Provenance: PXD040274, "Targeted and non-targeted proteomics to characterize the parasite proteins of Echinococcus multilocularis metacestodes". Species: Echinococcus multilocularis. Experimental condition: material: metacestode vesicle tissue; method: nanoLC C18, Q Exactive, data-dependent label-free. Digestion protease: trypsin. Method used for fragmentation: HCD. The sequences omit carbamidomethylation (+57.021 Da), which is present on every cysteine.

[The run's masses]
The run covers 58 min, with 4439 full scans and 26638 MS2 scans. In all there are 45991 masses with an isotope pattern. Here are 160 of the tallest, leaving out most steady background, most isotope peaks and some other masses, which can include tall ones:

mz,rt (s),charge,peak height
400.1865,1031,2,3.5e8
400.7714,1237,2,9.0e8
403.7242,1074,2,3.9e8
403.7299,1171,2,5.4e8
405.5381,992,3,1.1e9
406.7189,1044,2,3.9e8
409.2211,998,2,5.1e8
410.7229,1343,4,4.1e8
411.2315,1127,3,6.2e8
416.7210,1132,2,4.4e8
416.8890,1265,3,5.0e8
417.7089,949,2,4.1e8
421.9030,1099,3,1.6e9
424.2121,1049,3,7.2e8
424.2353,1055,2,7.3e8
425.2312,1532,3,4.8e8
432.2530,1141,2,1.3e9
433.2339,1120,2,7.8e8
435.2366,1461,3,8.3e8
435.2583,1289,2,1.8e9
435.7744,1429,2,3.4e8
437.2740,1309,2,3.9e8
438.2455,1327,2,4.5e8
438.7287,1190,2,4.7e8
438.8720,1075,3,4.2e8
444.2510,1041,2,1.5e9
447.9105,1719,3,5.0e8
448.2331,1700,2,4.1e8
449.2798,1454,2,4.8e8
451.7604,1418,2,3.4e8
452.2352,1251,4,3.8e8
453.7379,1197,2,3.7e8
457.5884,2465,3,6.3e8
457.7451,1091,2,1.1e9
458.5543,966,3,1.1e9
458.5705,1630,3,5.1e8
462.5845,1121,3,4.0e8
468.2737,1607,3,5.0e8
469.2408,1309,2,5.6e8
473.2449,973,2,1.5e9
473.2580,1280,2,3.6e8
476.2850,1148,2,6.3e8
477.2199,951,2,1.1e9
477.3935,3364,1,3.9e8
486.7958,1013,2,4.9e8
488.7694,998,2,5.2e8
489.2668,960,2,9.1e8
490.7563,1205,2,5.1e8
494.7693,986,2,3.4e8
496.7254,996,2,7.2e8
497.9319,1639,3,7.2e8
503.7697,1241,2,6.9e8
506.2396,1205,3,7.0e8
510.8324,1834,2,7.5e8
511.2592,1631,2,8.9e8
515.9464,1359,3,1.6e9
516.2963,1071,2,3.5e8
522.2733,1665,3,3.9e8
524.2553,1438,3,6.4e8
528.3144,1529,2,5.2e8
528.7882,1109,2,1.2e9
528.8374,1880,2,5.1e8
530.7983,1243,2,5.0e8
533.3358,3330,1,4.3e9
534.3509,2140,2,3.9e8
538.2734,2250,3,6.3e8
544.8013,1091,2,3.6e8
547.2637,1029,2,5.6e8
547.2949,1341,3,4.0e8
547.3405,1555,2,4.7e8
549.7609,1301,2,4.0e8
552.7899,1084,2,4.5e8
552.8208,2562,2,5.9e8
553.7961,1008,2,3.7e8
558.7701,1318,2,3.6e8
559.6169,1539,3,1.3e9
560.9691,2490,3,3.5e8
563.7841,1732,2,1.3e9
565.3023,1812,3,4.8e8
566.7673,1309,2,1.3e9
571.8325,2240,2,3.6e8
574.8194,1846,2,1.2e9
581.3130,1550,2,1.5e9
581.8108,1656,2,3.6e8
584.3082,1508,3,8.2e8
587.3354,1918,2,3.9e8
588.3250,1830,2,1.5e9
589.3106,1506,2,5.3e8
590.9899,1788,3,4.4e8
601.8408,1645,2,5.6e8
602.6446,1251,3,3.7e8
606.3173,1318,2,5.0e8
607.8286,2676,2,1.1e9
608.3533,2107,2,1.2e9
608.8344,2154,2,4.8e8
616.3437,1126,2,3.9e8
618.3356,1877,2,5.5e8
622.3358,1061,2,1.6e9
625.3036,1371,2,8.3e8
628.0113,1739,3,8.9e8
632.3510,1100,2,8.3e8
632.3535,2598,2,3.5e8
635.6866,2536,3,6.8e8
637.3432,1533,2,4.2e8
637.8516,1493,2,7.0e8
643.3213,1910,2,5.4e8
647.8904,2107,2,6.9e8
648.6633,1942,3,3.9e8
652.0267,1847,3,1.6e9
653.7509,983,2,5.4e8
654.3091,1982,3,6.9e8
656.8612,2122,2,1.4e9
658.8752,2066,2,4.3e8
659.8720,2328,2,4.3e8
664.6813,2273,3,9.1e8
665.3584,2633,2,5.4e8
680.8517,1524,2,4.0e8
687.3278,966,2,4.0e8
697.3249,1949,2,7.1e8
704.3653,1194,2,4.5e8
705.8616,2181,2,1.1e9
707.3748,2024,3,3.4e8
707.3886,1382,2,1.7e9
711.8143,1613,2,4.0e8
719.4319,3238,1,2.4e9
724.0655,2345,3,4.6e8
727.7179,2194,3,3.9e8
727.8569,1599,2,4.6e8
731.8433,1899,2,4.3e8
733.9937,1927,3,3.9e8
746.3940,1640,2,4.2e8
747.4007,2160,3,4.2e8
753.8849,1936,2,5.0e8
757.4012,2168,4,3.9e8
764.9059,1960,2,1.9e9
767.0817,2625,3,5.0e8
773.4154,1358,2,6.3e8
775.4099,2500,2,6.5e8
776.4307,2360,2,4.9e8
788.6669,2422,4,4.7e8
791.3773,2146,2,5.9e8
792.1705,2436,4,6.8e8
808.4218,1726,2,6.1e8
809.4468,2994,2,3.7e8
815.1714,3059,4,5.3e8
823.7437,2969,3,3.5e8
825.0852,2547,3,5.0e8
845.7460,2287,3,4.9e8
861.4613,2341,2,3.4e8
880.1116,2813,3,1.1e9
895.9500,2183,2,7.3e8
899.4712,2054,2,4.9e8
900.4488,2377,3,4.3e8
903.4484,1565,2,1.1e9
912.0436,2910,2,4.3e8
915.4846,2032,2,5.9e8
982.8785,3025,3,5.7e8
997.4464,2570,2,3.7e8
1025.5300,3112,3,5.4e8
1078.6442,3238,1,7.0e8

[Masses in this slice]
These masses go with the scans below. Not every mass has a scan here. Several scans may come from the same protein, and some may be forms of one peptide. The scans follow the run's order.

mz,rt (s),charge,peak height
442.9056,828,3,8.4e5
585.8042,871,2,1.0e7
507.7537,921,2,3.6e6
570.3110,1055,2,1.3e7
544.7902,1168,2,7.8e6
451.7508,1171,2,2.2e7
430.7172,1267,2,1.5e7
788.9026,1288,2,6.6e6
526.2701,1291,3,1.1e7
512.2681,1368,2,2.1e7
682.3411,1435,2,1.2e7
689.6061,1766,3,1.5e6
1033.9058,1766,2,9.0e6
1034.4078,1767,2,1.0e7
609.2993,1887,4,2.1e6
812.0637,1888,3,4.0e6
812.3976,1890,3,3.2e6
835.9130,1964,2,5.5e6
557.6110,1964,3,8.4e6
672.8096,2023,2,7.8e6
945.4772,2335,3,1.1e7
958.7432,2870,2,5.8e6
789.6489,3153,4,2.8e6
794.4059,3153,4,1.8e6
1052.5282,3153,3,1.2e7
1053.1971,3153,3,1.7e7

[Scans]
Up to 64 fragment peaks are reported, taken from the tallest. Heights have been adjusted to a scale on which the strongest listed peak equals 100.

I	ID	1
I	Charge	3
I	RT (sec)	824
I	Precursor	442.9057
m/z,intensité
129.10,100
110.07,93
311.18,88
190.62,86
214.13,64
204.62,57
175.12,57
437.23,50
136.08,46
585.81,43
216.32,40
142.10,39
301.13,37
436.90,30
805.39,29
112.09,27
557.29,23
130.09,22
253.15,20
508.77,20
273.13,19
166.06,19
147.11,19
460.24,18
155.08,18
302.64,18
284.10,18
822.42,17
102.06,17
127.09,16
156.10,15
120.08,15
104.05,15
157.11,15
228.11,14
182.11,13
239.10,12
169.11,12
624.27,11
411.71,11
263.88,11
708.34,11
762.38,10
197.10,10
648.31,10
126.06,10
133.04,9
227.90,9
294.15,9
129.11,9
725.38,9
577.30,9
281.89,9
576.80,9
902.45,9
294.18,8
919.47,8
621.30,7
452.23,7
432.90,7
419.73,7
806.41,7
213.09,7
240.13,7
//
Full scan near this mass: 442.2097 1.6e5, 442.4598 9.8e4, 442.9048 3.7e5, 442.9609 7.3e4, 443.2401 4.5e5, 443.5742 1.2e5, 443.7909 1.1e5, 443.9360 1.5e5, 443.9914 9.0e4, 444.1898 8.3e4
Match: RGPPPPSSGYRR (0.99)
Source protein: Heterolocus tagous nuclear ribonucleoprotein k (EmuJ_000156500, A0A087VZJ6)
Peaks accounted for: 112.09 imm(R-17) | 127.09 internal GP-28 | 129.11 a1 | 136.08 imm(Y) | 155.08 internal GP | 156.10 b3^2+ | 157.11 y1-18 | 175.12 y1 | 197.10 b2-17 | 204.62 b4^2+ | 214.13 b2 | 253.15 b5^2+ | 311.18 b3 | 411.71 y7^2+ | 436.90 prec-18^3+ | 437.23 prec-17^3+ | 460.24 y8^2+ | 508.77 y9^2+ | 557.29 y10^2+ | 576.80 b11^2+ | 577.30 y11-17^2+ | 585.81 y11^2+ | 648.31 internal PSSGYR | 708.34 y6-17 | 725.38 y6 | 805.39 y7-17 | 822.42 y7 | 902.45 y8-17 | 919.47 y8

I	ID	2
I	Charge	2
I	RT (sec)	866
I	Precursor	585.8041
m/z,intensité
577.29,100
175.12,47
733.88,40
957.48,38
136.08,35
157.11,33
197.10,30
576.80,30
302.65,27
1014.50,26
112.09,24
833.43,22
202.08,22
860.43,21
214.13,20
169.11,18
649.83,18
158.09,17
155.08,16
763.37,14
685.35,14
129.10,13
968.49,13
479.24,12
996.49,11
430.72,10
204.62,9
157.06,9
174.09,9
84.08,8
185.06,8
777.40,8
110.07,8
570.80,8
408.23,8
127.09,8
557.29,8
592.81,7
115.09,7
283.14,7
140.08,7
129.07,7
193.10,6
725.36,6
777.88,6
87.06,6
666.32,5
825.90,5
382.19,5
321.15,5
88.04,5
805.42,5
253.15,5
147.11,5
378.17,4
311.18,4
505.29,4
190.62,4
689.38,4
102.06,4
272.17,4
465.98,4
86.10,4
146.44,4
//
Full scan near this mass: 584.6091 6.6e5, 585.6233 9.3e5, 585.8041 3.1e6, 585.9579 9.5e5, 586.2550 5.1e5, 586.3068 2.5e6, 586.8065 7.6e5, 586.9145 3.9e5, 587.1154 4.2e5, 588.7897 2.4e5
Relative to scan 1, this peptide measures about 156.10 Da lighter. Recurring here: that scan's b2, b3, b5^2+ and y1. Moved by the same mass, divided by the ion's charge: that scan's y7 to 666.32 (y6 here), y8 to 763.37 (y7 here), y8^2+ to 382.19 (y7^2+ here), y9^2+ to 430.72 (y8^2+ here), y10^2+ to 479.24 (y9^2+ here).
Match: RGPPPPSSGYR (0.99)
Source protein: Heterolocus tagous nuclear ribonucleoprotein k (EmuJ_000156500, A0A087VZJ6)
Peaks accounted for: 112.09 imm(R-17) | 127.09 internal GP-28 | 136.08 imm(Y) | 155.08 internal GP | 157.11 y1-18 | 158.09 y1-17 | 175.12 y1 | 197.10 b2-17 | 214.13 b2 | 253.15 b5^2+ | 311.18 b3 | 321.15 y2-17 | 378.17 y3-17 | 382.19 y7^2+ | 408.23 b4 | 430.72 y8^2+ | 479.24 y9^2+ | 505.29 b5 | 576.80 prec-18^2+ | 577.29 prec-17^2+ | 666.32 y6 | 689.38 b7 | 763.37 y7 | 833.43 b9 | 860.43 y8 | 957.48 y9 | 968.49 a10 | 996.49 b10 | 1014.50 y10

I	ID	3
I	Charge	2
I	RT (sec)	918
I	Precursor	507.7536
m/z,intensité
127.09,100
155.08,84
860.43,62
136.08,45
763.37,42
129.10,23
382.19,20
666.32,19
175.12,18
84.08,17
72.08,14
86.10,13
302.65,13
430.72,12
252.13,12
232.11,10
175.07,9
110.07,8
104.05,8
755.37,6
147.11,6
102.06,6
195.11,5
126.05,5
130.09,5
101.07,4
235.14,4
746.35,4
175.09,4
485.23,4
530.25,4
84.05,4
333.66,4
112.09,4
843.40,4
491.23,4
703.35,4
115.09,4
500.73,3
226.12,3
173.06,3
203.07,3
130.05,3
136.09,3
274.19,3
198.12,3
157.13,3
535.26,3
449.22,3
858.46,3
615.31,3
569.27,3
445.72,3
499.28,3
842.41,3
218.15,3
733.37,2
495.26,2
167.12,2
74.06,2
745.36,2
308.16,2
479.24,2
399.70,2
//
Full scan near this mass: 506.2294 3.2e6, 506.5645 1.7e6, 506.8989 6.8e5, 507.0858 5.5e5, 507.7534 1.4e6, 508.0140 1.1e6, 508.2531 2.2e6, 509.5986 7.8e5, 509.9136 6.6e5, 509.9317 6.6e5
Relative to scan 2, the neutral mass is about 156.10 Da lighter. Recurring here: that scan's y1, y6, y7, y7^2+, y8, y8^2+ and y9^2+. Shifted by that mass: that scan's b3 to 155.08 (b2 here), b4 to 252.13 (b3 here).
Match: GPPPPSSGYR (0.99)
Source protein: Heterolocus tagous nuclear ribonucleoprotein k (EmuJ_000156500, A0A087VZJ6)
Peaks accounted for: 112.09 imm(R-17) | 127.09 a2 | 136.08 imm(Y) | 155.08 b2 | 167.12 internal PP-28 | 175.07 internal SS | 175.12 y1 | 195.11 internal PP | 252.13 b3 | 333.66 y6^2+ | 382.19 y7^2+ | 430.72 y8^2+ | 479.24 y9^2+ | 569.27 y5 | 666.32 y6 | 745.36 y7-18 | 746.35 y7-17 | 763.37 y7 | 842.41 y8-18 | 843.40 y8-17 | 860.43 y8

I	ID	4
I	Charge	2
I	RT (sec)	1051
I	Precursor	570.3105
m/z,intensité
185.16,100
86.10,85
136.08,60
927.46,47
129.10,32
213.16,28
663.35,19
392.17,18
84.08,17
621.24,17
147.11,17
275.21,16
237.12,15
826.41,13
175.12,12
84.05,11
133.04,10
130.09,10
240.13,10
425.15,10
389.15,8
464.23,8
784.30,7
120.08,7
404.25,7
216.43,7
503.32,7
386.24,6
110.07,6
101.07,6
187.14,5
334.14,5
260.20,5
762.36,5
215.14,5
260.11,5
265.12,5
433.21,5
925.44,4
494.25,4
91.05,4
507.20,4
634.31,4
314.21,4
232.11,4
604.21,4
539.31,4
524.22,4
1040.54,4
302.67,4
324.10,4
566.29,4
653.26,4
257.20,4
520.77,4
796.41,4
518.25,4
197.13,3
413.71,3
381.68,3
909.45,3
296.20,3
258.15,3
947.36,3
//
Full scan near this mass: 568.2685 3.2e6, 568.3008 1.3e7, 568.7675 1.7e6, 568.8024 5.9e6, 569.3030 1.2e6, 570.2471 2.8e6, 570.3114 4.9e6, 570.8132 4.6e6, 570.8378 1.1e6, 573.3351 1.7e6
Match: VITYCVEKK (0.99)
Source protein: Hsp90 co chaperone tebp (EmuJ_001059400, A0A068YKV0)
Peaks accounted for: 84.05 imm(E-18) | 84.08 imm(K-17) | 86.10 imm(L/I) | 129.10 y1-18 | 130.09 y1-17 | 133.04 imm(C(cam)) | 136.08 imm(Y) | 147.11 y1 | 185.16 a2 | 187.14 internal IT-28 | 197.13 internal IT-18 | 213.16 b2 | 215.14 internal IT | 232.11 internal CV-28 | 237.12 internal TY-28 | 240.13 internal EK-18 | 257.20 y2-18 | 258.15 internal EK | 260.11 internal CV | 265.12 internal TY | 275.21 y2 | 296.20 b3-18 | 314.21 b3 | 324.10 internal YC | 386.24 y3-18 | 389.15 internal CVE | 404.25 y3 | 413.71 y6^2+ | 425.15 internal TYC | 464.23 y7^2+ | 503.32 y4 | 520.77 y8^2+ | 524.22 internal TYCV | 663.35 y5 | 826.41 y6 | 909.45 y7-18 | 927.46 y7 | 1040.54 y8

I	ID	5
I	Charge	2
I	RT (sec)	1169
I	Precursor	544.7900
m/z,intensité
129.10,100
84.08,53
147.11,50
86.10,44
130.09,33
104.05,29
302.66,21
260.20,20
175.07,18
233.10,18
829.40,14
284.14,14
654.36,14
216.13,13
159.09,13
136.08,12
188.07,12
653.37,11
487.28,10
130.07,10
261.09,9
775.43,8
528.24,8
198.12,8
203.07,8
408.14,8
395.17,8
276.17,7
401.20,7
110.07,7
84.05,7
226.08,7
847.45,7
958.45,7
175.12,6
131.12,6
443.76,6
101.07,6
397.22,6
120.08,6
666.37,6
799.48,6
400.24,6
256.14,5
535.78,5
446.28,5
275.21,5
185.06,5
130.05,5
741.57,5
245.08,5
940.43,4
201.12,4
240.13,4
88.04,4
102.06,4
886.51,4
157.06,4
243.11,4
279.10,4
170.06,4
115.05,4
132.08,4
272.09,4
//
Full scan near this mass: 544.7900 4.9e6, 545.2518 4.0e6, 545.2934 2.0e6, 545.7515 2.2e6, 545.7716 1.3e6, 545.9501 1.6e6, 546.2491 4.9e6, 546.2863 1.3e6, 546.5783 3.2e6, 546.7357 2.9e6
Match: DSSKQPWLK (0.99)
Source protein: Hsp90 co chaperone tebp (EmuJ_001059400, A0A068YKV0)
Peaks accounted for: 84.05 imm(Q-17) | 84.08 imm(K-17) | 86.10 imm(L/I) | 88.04 a1 | 101.07 imm(Q) | 129.10 y1-18 | 130.09 y1-17 | 147.11 y1 | 159.09 imm(W) | 175.07 a2 | 185.06 b2-18 | 203.07 b2 | 260.20 y2 | 272.09 b3-18 | 397.22 internal PWL | 400.24 y6^2+ | 443.76 y7^2+ | 446.28 y3 | 487.28 y8^2+ | 528.24 b5-18 | 535.78 prec-18^2+ | 654.36 y5-17 | 799.48 y6 | 886.51 y7

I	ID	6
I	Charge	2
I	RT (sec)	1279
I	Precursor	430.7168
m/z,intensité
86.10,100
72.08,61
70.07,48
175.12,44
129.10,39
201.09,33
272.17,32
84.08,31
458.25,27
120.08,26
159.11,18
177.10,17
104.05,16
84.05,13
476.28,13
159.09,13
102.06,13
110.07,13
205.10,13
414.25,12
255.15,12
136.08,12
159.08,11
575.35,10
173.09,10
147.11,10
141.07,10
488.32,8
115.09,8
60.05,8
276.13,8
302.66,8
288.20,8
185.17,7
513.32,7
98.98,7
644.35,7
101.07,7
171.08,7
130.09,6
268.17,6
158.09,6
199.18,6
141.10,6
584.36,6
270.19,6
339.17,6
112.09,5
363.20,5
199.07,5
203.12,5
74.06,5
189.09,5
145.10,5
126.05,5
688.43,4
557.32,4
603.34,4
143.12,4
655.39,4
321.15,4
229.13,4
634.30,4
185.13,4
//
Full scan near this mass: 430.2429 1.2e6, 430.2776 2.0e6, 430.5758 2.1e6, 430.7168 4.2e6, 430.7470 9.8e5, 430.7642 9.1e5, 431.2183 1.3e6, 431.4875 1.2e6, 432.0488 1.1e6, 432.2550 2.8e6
Match: ESSVWPR (0.99)
Source protein: Hsp90 co chaperone tebp (EmuJ_001059400, A0A068YKV0)
Peaks accounted for: 60.05 imm(S) | 70.07 imm(P) | 72.08 imm(V) | 84.05 imm(E-18) | 102.06 a1 | 112.09 imm(R-17) | 158.09 y1-17 | 159.09 imm(W) | 175.12 y1 | 189.09 a2 | 199.07 b2-18 | 255.15 y2-17 | 272.17 y2 | 458.25 y3 | 557.32 y4 | 644.35 y5
Likely interfering peptide: GFAAVAAPR [z=2] - 205.10 b2 | 276.13 b3 | 414.25 y4 | 513.32 y5 | 655.39 y7

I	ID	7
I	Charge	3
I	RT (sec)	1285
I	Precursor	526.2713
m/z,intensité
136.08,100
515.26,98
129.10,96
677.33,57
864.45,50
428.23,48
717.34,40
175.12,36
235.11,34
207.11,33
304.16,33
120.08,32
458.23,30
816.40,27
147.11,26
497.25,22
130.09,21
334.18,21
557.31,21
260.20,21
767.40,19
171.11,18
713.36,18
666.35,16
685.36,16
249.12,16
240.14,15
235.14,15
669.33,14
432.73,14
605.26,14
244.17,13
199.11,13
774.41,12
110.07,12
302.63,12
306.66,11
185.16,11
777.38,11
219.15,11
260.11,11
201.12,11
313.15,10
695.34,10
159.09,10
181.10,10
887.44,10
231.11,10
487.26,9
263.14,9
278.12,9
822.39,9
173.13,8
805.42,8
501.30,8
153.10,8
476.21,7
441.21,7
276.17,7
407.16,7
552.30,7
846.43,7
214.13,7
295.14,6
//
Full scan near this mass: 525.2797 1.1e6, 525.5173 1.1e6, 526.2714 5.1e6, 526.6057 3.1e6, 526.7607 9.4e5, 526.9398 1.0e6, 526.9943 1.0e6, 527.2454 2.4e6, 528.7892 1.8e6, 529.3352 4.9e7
Match: GRVDSPTPTNYELK (0.99)
Source protein: Hsp90 co chaperone tebp (EmuJ_001059400, A0A068YKV0)
Peaks accounted for: 129.10 y1-18 | 130.09 y1-17 | 136.08 imm(Y) | 147.11 y1 | 214.13 b2 | 260.20 y2 | 295.14 internal PTN-18 | 306.66 b6^2+ | 313.15 internal PTN | 407.16 internal NYE | 428.23 b4 | 432.73 y7^2+ | 458.23 internal RVDS | 476.21 internal PTNY | 487.26 a5 | 497.25 b5-18 | 515.26 b5 | 552.30 y4 | 605.26 internal PTNYE | 666.35 y5 | 685.36 a7 | 695.34 b7-18 | 713.36 b7 | 767.40 y6 | 846.43 y7-18 | 864.45 y7

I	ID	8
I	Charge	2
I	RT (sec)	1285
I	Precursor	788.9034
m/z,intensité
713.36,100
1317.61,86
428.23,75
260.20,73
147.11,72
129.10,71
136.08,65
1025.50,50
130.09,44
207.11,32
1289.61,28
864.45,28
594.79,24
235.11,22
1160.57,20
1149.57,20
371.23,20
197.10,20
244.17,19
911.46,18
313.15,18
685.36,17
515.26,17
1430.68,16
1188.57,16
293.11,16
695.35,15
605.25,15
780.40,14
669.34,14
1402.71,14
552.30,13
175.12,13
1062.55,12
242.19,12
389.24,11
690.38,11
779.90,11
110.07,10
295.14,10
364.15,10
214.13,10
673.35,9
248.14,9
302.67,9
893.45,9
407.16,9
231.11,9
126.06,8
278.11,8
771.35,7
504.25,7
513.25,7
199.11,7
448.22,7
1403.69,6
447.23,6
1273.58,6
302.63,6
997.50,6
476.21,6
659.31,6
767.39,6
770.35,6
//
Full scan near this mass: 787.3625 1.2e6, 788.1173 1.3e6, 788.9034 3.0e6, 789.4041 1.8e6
The same neutral mass as scan 7, in a different charge state and at about the same time. The peaks in common include that scan's b4, b5, b7, y1, y2, y4, y6 and y7.
Match: GRVDSPTPTNYELK (0.99)
Source protein: Hsp90 co chaperone tebp (EmuJ_001059400, A0A068YKV0)
Peaks accounted for: 129.10 y1-18 | 130.09 y1-17 | 136.08 imm(Y) | 147.11 y1 | 197.10 b2-17 | 199.11 internal PT | 214.13 b2 | 242.19 y2-18 | 260.20 y2 | 278.11 internal NY | 293.11 internal YE | 295.14 internal PTN-18 | 313.15 internal PTN | 371.23 y3-18 | 389.24 y3 | 407.16 internal NYE | 428.23 b4 | 447.23 b9-18^2+ | 476.21 internal PTNY | 504.25 b10-18^2+ | 513.25 b10^2+ | 515.26 b5 | 552.30 y4 | 594.79 b11^2+ | 605.25 internal PTNYE | 659.31 b12^2+ | 685.36 a7 | 695.35 b7-18 | 713.36 b7 | 767.39 y6 | 779.90 prec-18^2+ | 780.40 prec-18^2+ isotope | 864.45 y7 | 893.45 b9-18 | 911.46 b9 | 1025.50 b10 | 1062.55 y9 | 1149.57 y10 | 1160.57 a11 | 1188.57 b11 | 1289.61 a12 | 1317.61 b12 | 1402.71 a13 | 1430.68 b13

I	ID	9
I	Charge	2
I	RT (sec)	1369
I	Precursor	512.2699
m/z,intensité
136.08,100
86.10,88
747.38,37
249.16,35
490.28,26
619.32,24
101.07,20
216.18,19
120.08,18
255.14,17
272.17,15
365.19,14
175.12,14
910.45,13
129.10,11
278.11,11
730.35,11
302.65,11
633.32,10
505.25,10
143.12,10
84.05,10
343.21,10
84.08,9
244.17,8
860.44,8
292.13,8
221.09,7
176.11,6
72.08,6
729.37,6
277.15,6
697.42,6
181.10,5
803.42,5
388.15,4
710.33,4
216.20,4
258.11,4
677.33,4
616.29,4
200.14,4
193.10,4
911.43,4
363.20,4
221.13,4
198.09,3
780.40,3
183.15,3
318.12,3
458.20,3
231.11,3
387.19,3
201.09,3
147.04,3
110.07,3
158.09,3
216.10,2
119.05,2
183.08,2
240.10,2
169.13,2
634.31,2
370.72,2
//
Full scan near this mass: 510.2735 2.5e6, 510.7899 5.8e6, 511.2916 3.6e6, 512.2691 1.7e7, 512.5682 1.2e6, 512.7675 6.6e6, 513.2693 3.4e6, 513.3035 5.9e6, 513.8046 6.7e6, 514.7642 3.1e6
Match: IYQEFAPR (0.90)
Source protein: Heterolocus tagous nuclear ribonucleoprotein k (EmuJ_000156500, A0A087VZJ6)
Peaks accounted for: 84.05 imm(E-18) | 86.10 imm(L/I) | 101.07 imm(Q) | 120.08 imm(F) | 136.08 imm(Y) | 158.09 y1-17 | 175.12 y1 | 240.10 internal QE-18 | 249.16 a2 | 255.14 y2-17 | 258.11 internal QE | 272.17 y2 | 277.15 b2 | 292.13 internal YQ | 343.21 y3 | 365.19 y6-18^2+ | 490.28 y4 | 619.32 y5 | 729.37 y6-18 | 730.35 y6-17 | 747.38 y6 | 910.45 y7

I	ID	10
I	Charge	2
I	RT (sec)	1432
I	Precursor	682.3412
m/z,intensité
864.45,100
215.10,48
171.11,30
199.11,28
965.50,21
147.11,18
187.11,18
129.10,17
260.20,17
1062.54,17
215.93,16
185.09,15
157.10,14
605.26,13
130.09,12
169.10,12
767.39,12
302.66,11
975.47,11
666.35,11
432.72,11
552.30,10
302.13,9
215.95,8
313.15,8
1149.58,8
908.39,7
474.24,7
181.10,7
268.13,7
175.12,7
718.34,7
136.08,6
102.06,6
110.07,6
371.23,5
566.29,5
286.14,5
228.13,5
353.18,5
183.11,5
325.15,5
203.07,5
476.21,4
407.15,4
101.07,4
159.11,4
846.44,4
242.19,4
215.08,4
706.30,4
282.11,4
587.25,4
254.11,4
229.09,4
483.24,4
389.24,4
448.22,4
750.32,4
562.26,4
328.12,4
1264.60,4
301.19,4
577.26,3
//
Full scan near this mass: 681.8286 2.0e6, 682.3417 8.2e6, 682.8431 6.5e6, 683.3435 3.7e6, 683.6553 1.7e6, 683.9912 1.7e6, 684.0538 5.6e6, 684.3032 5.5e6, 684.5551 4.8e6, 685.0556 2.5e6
Compared with scan 7, the neutral mass is about 213.12 Da lighter. Shared peaks include that scan's y1, y2, y4, y5, y6, y7 and y7^2+. Shifted by that mass: that scan's b4 to 215.10 (b2 here), b5 to 302.13 (b3 here).
Match: VDSPTPTNYELK (0.99)
Source protein: Hsp90 co chaperone tebp (EmuJ_001059400, A0A068YKV0)
Peaks accounted for: 102.06 imm(E) | 129.10 y1-18 | 130.09 y1-17 | 136.08 imm(Y) | 147.11 y1 | 157.10 internal SP-28 | 171.11 internal PT-28 | 181.10 internal PT-18 | 185.09 internal SP | 187.11 a2 | 199.11 internal PT | 203.07 internal DS | 215.10 b2 | 242.19 y2-18 | 260.20 y2 | 268.13 internal SPT-18 | 286.14 internal SPT | 302.13 b3 | 313.15 internal PTN | 371.23 y3-18 | 389.24 y3 | 407.15 internal NYE | 432.72 y7^2+ | 474.24 y8-18^2+ | 476.21 internal PTNY | 483.24 y8^2+ | 552.30 y4 | 566.29 y10-18^2+ | 605.26 internal PTNYE | 666.35 y5 | 718.34 internal PTNYEL | 767.39 y6 | 846.44 y7-18 | 864.45 y7 | 965.50 y8 | 1062.54 y9 | 1149.58 y10 | 1264.60 y11

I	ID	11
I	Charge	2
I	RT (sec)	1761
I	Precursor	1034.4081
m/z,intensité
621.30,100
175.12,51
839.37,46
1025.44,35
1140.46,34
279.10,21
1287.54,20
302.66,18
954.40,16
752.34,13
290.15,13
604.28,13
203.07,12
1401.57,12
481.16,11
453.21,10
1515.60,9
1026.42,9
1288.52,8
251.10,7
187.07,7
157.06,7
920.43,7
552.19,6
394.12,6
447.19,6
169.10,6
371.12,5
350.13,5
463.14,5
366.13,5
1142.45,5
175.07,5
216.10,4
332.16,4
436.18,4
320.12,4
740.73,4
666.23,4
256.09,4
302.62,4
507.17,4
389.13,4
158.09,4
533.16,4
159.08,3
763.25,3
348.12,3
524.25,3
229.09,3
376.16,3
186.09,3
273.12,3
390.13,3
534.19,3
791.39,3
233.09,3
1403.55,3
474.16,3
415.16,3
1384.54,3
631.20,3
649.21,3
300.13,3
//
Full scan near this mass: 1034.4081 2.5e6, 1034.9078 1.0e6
Match: SDYDANNFDADSMPAYDR at M+1 (0.99)
Source protein: Heterolocus tagous nuclear ribonucleoprotein k (EmuJ_000156500, A0A087VZJ6)
Peaks accounted for: 158.09 y1-17 | 159.08 internal DA-28 | 169.10 internal PA | 175.07 a2 | 175.12 y1 | 186.09 internal AN | 187.07 internal DA | 203.07 b2 | 229.09 internal NN | 251.10 internal DY-28 | 273.12 y2-17 | 279.10 internal DY | 290.15 y2 | 300.13 internal ANN | 332.16 internal PAY | 348.12 b3-18 | 350.13 internal YDA | 366.13 b3 | 376.16 internal NNF | 389.13 internal DADS | 394.12 internal DYD | 415.16 internal DANN | 436.18 y3-17 | 447.19 internal PAYD | 453.21 y3 | 463.14 b4-18 | 481.16 b4 | 524.25 y4 | 534.19 b5-18 | 552.19 b5 | 604.28 y5-17 | 621.30 y5 | 649.21 b6-17 | 666.23 b6 | 752.34 y6 | 763.25 b7-17 | 839.37 y7 | 954.40 y8 | 1025.44 y9 | 1140.46 y10 | 1287.54 y11 | 1384.54 y12-17 | 1401.57 y12

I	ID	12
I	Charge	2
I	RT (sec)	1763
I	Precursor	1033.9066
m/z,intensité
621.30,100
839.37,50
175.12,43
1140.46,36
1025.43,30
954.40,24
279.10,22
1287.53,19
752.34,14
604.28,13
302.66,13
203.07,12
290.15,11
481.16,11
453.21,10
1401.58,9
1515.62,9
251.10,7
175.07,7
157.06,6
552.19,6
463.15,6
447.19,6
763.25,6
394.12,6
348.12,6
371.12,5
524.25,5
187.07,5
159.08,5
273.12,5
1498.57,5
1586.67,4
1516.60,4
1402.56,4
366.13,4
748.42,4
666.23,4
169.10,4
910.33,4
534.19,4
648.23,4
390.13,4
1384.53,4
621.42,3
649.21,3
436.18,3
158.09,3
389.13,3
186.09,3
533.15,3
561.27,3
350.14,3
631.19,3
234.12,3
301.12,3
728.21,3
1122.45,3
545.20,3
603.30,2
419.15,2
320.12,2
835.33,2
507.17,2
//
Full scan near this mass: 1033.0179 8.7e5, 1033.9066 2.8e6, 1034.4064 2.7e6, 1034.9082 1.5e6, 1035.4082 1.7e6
Match: SDYDANNFDADSMPAYDR (0.99)
Source protein: Heterolocus tagous nuclear ribonucleoprotein k (EmuJ_000156500, A0A087VZJ6)
Peaks accounted for: 158.09 y1-17 | 159.08 internal DA-28 | 169.10 internal PA | 175.07 a2 | 175.12 y1 | 186.09 internal AN | 187.07 internal DA | 203.07 b2 | 251.10 internal DY-28 | 273.12 y2-17 | 279.10 internal DY | 290.15 y2 | 301.12 internal DAN | 348.12 b3-18 | 350.14 internal YDA | 366.13 b3 | 389.13 internal DADS | 394.12 internal DYD | 436.18 y3-17 | 447.19 internal PAYD | 453.21 y3 | 463.15 b4-18 | 481.16 b4 | 524.25 y4 | 534.19 b5-18 | 552.19 b5 | 603.30 y5-18 | 604.28 y5-17 | 621.30 y5 | 648.23 b6-18 | 649.21 b6-17 | 666.23 b6 | 752.34 y6 | 763.25 b7-17 | 839.37 y7 | 910.33 b8-17 | 954.40 y8 | 1025.43 y9 | 1122.45 y10-18 | 1140.46 y10 | 1287.53 y11 | 1401.58 y12 | 1515.62 y13 | 1586.67 y14

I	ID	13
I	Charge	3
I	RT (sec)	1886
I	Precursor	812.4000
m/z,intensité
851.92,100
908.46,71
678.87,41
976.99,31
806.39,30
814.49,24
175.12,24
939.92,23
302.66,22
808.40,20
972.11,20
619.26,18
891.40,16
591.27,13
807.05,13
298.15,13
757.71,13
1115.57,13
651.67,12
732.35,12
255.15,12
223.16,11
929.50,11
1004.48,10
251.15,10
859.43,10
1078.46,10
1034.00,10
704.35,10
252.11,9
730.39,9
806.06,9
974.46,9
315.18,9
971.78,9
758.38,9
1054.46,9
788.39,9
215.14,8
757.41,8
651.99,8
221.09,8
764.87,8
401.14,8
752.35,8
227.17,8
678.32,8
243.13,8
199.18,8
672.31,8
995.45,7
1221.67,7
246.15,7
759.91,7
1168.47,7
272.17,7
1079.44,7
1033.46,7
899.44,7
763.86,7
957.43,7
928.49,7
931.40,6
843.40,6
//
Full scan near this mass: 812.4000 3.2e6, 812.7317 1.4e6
Match: YGFNHLSSGDLLRDEVQSGSPR at M+1 (0.99)
Source protein: adenylate kinase (EmuJ_000114000, A0A087VYH7)
Peaks accounted for: 175.12 y1 | 199.18 internal LL-28 | 221.09 b2 | 223.16 internal HL-28 | 227.17 internal LL | 251.15 internal HL | 252.11 internal NH | 255.15 y2-17 | 272.17 y2 | 591.27 a5 | 619.26 b5 | 678.87 y12^2+ | 704.35 a6 | 730.39 y7 | 732.35 b6 | 757.71 y21^3+ | 806.06 prec-18^3+ | 806.39 prec-17^3+ | 808.40 y15^2+ | 843.40 y16-17^2+ | 851.92 y16^2+ | 859.43 y8 | 908.46 y17^2+ | 957.43 y9-17 | 974.46 y9 | 976.99 y18^2+ | 1034.00 y19^2+ | 1078.46 b10

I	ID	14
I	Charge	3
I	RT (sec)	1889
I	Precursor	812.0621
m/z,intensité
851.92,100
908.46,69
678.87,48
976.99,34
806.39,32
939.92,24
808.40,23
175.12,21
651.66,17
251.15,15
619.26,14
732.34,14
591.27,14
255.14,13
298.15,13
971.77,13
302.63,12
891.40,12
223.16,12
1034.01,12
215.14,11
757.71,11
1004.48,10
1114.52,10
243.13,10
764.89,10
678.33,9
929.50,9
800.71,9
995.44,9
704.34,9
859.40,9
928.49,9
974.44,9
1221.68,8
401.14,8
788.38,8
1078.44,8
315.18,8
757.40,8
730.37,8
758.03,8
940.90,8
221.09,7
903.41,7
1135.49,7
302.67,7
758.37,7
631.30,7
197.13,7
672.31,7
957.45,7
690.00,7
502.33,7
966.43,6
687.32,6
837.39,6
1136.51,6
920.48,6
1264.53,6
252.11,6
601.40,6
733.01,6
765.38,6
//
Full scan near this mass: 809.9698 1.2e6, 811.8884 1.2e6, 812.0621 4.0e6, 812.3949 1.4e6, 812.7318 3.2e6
Match: YGFNHLSSGDLLRDEVQSGSPR (0.99)
Source protein: adenylate kinase (EmuJ_000114000, A0A087VYH7)
Peaks accounted for: 175.12 y1 | 221.09 b2 | 223.16 internal HL-28 | 251.15 internal HL | 255.14 y2-17 | 591.27 a5 | 619.26 b5 | 631.30 y6 | 678.87 y12^2+ | 732.34 b6 | 757.71 y21^3+ | 764.89 y14^2+ | 788.38 b14^2+ | 806.39 prec-17^3+ | 808.40 y15^2+ | 851.92 y16^2+ | 908.46 y17^2+ | 957.45 b17-18^2+ | 976.99 y18^2+ | 1034.01 y19^2+

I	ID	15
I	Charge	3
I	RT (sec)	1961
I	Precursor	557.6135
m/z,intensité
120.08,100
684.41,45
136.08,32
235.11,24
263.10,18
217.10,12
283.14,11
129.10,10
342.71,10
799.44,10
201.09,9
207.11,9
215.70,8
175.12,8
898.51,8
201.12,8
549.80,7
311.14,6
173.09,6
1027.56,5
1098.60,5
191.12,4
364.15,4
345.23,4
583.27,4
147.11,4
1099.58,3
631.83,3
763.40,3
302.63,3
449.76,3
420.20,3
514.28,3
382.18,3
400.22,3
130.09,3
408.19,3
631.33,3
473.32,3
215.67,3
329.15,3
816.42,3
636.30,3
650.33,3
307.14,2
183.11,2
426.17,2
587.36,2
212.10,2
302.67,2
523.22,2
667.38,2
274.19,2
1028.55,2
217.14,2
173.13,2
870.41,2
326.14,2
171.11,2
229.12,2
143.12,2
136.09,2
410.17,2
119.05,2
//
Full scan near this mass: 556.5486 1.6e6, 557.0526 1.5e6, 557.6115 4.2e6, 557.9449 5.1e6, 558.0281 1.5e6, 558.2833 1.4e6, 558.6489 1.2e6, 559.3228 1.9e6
Match: FDFYAEVDPNKAVR (0.99)
Source protein: Hsp90 co chaperone tebp (EmuJ_001059400, A0A068YKV0)
Peaks accounted for: 120.08 imm(F) | 136.08 imm(Y) | 143.12 internal AV-28 | 171.11 internal AV | 173.09 internal AE-28 | 175.12 y1 | 201.09 internal AE | 201.12 internal EV-28 | 212.10 internal PN | 229.12 internal EV | 235.11 a2 | 263.10 b2 | 274.19 y2 | 283.14 internal FY-28 | 311.14 internal FY | 342.71 y6^2+ | 345.23 y3 | 382.18 a3 | 400.22 y7^2+ | 410.17 b3 | 426.17 internal DFY | 449.76 y8^2+ | 473.32 y4 | 514.28 y9^2+ | 549.80 y10^2+ | 587.36 y5 | 631.33 y11^2+ | 631.83 y11^2+ isotope | 667.38 y6-17 | 684.41 y6 | 799.44 y7 | 898.51 y8 | 1027.56 y9 | 1098.60 y10

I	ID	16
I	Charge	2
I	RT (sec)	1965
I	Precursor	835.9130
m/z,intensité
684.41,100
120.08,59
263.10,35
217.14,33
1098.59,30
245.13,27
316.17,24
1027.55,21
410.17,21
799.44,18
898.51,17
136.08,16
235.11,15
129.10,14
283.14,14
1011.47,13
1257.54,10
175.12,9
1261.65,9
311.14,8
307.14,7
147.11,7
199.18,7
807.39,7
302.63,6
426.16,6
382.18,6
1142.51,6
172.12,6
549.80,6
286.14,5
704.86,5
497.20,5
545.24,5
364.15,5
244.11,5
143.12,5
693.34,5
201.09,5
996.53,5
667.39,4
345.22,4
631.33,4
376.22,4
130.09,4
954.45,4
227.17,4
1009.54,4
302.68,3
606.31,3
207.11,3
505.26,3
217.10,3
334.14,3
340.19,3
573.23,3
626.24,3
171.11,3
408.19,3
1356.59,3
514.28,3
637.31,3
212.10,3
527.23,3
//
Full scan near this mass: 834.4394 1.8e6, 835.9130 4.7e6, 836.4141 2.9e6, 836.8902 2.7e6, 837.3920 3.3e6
The same neutral mass as scan 15, in a different charge state and at about the same time. Shared peaks include scan 15's y6, y7, y8, y9, y9^2+, y10, y10^2+ and y11^2+.
Match: FDFYAEVDPNKAVR (0.99)
Source protein: Hsp90 co chaperone tebp (EmuJ_001059400, A0A068YKV0)
Peaks accounted for: 120.08 imm(F) | 136.08 imm(Y) | 143.12 internal AV-28 | 171.11 internal AV | 175.12 y1 | 201.09 internal AE | 212.10 internal PN | 235.11 a2 | 263.10 b2 | 283.14 internal FY-28 | 311.14 internal FY | 345.22 y3 | 382.18 a3 | 410.17 b3 | 426.16 internal DFY | 497.20 internal DFYA | 514.28 y9^2+ | 545.24 a4 | 549.80 y10^2+ | 573.23 b4 | 631.33 y11^2+ | 667.39 y6-17 | 684.41 y6 | 704.86 y12^2+ | 799.44 y7 | 898.51 y8 | 1009.54 y9-18 | 1027.55 y9 | 1098.59 y10 | 1261.65 y11
Likely interfering peptide: MLAVDMGFNSTETQK [z=2] - 147.11 y1 | 245.13 b2 | 316.17 b3 | 376.22 y3 | 505.26 y4 | 606.31 y5 | 693.34 y6 | 807.39 y7 | 954.45 y8 | 1011.47 y9 | 1142.51 y10 | 1257.54 y11

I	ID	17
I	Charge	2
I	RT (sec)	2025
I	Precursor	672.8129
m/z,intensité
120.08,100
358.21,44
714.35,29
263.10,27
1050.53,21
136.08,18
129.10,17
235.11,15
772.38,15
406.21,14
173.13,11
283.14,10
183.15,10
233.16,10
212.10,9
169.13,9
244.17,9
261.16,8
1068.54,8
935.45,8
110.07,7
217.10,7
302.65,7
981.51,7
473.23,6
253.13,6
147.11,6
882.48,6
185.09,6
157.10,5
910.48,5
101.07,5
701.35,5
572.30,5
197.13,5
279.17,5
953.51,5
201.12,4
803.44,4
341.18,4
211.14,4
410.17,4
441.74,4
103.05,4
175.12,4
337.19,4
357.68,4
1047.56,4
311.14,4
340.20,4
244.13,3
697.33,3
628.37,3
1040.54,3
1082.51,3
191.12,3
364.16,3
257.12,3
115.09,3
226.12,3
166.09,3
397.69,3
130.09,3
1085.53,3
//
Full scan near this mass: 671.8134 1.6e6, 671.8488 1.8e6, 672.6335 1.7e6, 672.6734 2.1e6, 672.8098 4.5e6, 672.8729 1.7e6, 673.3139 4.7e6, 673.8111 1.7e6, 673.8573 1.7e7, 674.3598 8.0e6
Relative to scan 16, the neutral mass is about 326.20 Da lighter. The peaks in common include that scan's b2 and b3. Shifted by that mass: scan 16's y6 to 358.21 (y3 here), y7 to 473.23 (y4 here), y8 to 572.30 (y5 here), y9 to 701.35 (y6 here), y10 to 772.38 (y7 here).
Match: FDFYAEVDPNK (0.99)
Source protein: Hsp90 co chaperone tebp (EmuJ_001059400, A0A068YKV0)
Peaks accounted for: 120.08 imm(F) | 129.10 y1-18 | 130.09 y1-17 | 136.08 imm(Y) | 147.11 y1 | 212.10 internal PN | 235.11 a2 | 244.13 y2-17 | 261.16 y2 | 263.10 b2 | 283.14 internal FY-28 | 311.14 internal FY | 340.20 y3-18 | 341.18 y3-17 | 358.21 y3 | 410.17 b3 | 473.23 y4 | 572.30 y5 | 701.35 y6 | 772.38 y7 | 935.45 y8 | 1082.51 y9

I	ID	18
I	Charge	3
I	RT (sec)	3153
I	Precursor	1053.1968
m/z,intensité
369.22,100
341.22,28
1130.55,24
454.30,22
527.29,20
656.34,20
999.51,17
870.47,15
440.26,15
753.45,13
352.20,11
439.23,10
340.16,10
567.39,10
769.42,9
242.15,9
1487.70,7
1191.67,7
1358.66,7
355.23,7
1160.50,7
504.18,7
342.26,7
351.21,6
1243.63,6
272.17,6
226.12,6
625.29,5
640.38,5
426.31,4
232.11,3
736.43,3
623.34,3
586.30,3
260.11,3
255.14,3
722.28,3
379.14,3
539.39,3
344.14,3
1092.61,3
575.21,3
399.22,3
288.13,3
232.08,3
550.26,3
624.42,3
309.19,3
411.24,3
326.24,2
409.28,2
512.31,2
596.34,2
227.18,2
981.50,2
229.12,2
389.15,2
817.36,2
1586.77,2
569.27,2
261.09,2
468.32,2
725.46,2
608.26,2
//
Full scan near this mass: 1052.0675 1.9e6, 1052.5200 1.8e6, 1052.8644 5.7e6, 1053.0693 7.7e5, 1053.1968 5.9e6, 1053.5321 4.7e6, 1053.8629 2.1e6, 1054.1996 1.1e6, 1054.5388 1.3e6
Match: VLQLIGEPQNVFACVEDIMETLESAPPR at M+2 (0.99)
Source protein: Heterolocus tagous nuclear ribonucleoprotein k (EmuJ_000156500, A0A087VZJ6)
Peaks accounted for: 226.12 internal PQ | 227.18 internal LI | 229.12 internal VE | 232.08 internal AC | 232.11 internal CV-28 | 242.15 internal LQ | 255.14 y2-17 | 260.11 internal CV | 261.09 internal ME | 272.17 y2 | 340.16 internal PQN | 341.22 b3 | 351.21 y3-18 | 352.20 y3-17 | 355.23 internal LQL | 369.22 y3 | 379.14 internal FAC | 389.15 internal CVE | 426.31 a4 | 439.23 internal PQNV | 440.26 y4 | 454.30 b4 | 468.32 internal LQLI | 504.18 internal CVED | 527.29 y5 | 539.39 a5 | 567.39 b5 | 586.30 internal PQNVF | 656.34 y6 | 725.46 a7 | 736.43 b7-17 | 753.45 b7 | 769.42 y7 | 870.47 y8 | 981.50 y9-18 | 999.51 y9 | 1092.61 b10 | 1130.55 y10 | 1191.67 b11 | 1243.63 y11 | 1358.66 y12 | 1487.70 y13 | 1586.77 y14

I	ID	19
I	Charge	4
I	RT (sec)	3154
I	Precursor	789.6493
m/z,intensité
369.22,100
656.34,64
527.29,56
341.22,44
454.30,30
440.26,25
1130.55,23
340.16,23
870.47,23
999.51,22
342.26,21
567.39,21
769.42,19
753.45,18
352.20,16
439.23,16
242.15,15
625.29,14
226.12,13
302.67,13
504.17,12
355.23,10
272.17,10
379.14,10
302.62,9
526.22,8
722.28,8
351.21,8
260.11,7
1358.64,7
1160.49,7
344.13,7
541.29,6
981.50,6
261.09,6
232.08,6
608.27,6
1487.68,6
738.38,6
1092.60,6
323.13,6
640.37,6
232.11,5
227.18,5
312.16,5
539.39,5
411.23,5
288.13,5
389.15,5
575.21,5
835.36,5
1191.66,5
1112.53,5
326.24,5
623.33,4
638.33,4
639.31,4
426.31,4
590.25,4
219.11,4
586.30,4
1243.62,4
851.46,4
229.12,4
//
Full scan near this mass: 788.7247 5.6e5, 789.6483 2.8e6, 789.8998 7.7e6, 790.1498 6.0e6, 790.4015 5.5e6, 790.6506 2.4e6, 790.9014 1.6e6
Match: VLQLIGEPQNVFACVEDIMETLESAPPR (0.99)
Source protein: Heterolocus tagous nuclear ribonucleoprotein k (EmuJ_000156500, A0A087VZJ6)
Peaks accounted for: 219.11 internal FA | 226.12 internal PQ | 227.18 internal LI | 229.12 internal VE | 232.08 internal AC | 232.11 internal CV-28 | 242.15 internal LQ | 260.11 internal CV | 261.09 internal ME | 272.17 y2 | 340.16 internal PQN | 341.22 b3 | 351.21 y3-18 | 352.20 y3-17 | 355.23 internal LQL | 369.22 y3 | 379.14 internal FAC | 389.15 internal CVE | 426.31 a4 | 439.23 internal PQNV | 440.26 y4 | 454.30 b4 | 504.17 internal CVED | 527.29 y5 | 539.39 a5 | 567.39 b5 | 586.30 internal PQNVF | 638.33 y6-18 | 639.31 y6-17 | 656.34 y6 | 753.45 b7 | 769.42 y7 | 870.47 y8 | 981.50 y9-18 | 999.51 y9 | 1092.60 b10 | 1130.55 y10 | 1191.66 b11

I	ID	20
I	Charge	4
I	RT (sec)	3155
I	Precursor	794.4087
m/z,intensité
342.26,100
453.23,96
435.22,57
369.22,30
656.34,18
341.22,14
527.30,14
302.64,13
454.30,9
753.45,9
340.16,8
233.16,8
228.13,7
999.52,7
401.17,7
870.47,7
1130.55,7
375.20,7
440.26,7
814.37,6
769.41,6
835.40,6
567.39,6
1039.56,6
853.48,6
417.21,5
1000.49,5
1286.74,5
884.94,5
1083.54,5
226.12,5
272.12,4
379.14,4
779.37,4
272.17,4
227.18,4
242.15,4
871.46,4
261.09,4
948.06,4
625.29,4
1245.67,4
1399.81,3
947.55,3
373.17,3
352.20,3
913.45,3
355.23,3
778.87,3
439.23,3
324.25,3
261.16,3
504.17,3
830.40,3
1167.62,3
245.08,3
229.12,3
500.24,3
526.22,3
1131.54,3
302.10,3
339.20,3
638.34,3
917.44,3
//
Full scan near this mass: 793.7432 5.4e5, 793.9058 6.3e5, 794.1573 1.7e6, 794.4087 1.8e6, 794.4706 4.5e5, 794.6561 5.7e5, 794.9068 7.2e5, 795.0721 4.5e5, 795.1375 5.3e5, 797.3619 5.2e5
Match: VLQLIGEPQNVFACVEDIM(ox)ETLESAPPR at M+3 (0.80); or VLQLIGEPQN(deam)VFACVEDIM(ox)ETLESAPPR at M+2 (0.05)
Deamidation and a 13C precursor both add about 1 Da.
Source protein: Heterolocus tagous nuclear ribonucleoprotein k (EmuJ_000156500, A0A087VZJ6)
Fragments explained for the leading candidate: 272.17 y2 | 340.16 internal PQN | 341.22 b3 | 352.20 y3-17 | 355.23 internal LQL | 369.22 y3 | 379.14 internal FAC | 439.23 internal PQNV | 440.26 y4 | 454.30 b4 | 504.17 internal CVED | 527.30 y5 | 567.39 b5 | 638.34 y6-18 | 656.34 y6 | 753.45 b7 | 769.41 y7 | 870.47 y8 | 999.52 y9

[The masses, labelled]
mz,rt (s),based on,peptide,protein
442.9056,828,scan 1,RGPPPPSSGYRR,Heterolocus tagous nuclear ribonucleoprotein k (A0A087VZJ6)
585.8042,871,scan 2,RGPPPPSSGYR,Heterolocus tagous nuclear ribonucleoprotein k (A0A087VZJ6)
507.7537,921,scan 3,GPPPPSSGYR,Heterolocus tagous nuclear ribonucleoprotein k (A0A087VZJ6)
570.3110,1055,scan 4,VITYCVEKK,Hsp90 co chaperone tebp (A0A068YKV0)
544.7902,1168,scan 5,DSSKQPWLK,Hsp90 co chaperone tebp (A0A068YKV0)
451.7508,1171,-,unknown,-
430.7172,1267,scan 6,ESSVWPR,Hsp90 co chaperone tebp (A0A068YKV0)
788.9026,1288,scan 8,GRVDSPTPTNYELK,Hsp90 co chaperone tebp (A0A068YKV0)
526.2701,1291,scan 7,GRVDSPTPTNYELK,Hsp90 co chaperone tebp (A0A068YKV0)
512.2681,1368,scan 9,IYQEFAPR,Heterolocus tagous nuclear ribonucleoprotein k (A0A087VZJ6)
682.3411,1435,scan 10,VDSPTPTNYELK,Hsp90 co chaperone tebp (A0A068YKV0)
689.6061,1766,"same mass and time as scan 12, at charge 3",SDYDANNFDADSMPAYDR,Heterolocus tagous nuclear ribonucleoprotein k (A0A087VZJ6)
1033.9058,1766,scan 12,SDYDANNFDADSMPAYDR,Heterolocus tagous nuclear ribonucleoprotein k (A0A087VZJ6)
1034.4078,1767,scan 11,SDYDANNFDADSMPAYDR at M+1,Heterolocus tagous nuclear ribonucleoprotein k (A0A087VZJ6)
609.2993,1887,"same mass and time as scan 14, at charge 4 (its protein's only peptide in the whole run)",YGFNHLSSGDLLRDEVQSGSPR,adenylate kinase (A0A087VYH7) (rests on one peptide)
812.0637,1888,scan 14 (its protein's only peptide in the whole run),YGFNHLSSGDLLRDEVQSGSPR,adenylate kinase (A0A087VYH7) (rests on one peptide)
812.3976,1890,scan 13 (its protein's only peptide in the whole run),YGFNHLSSGDLLRDEVQSGSPR at M+1,adenylate kinase (A0A087VYH7) (rests on one peptide)
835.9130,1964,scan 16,FDFYAEVDPNKAVR,Hsp90 co chaperone tebp (A0A068YKV0)
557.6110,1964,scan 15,FDFYAEVDPNKAVR,Hsp90 co chaperone tebp (A0A068YKV0)
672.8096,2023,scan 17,FDFYAEVDPNK,Hsp90 co chaperone tebp (A0A068YKV0)
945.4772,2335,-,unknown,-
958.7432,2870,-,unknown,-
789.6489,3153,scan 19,VLQLIGEPQNVFACVEDIMETLESAPPR,Heterolocus tagous nuclear ribonucleoprotein k (A0A087VZJ6)
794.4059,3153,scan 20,VLQLIGEPQNVFACVEDIM(ox)ETLESAPPR at M+3 (uncertain),Heterolocus tagous nuclear ribonucleoprotein k (A0A087VZJ6)
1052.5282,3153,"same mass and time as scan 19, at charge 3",VLQLIGEPQNVFACVEDIMETLESAPPR,Heterolocus tagous nuclear ribonucleoprotein k (A0A087VZJ6)
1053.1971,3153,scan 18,VLQLIGEPQNVFACVEDIMETLESAPPR at M+2,Heterolocus tagous nuclear ribonucleoprotein k (A0A087VZJ6)

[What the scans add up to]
- Scans 1, 2, 3, 9, 11, 12, 18, 19 and 20: 6 peptides of Heterolocus tagous nuclear ribonucleoprotein k (EmuJ_000156500, A0A087VZJ6). These scans cover residues 156-163, 168-195, 199-216 and 263-274 of its 274 residues.
- Scans 4, 5, 6, 7, 8, 10, 15, 16 and 17: 7 peptides of Hsp90 co chaperone tebp (EmuJ_001059400, A0A068YKV0). These scans cover residues 47-74, 80-95 and 99-107 of its 220 residues.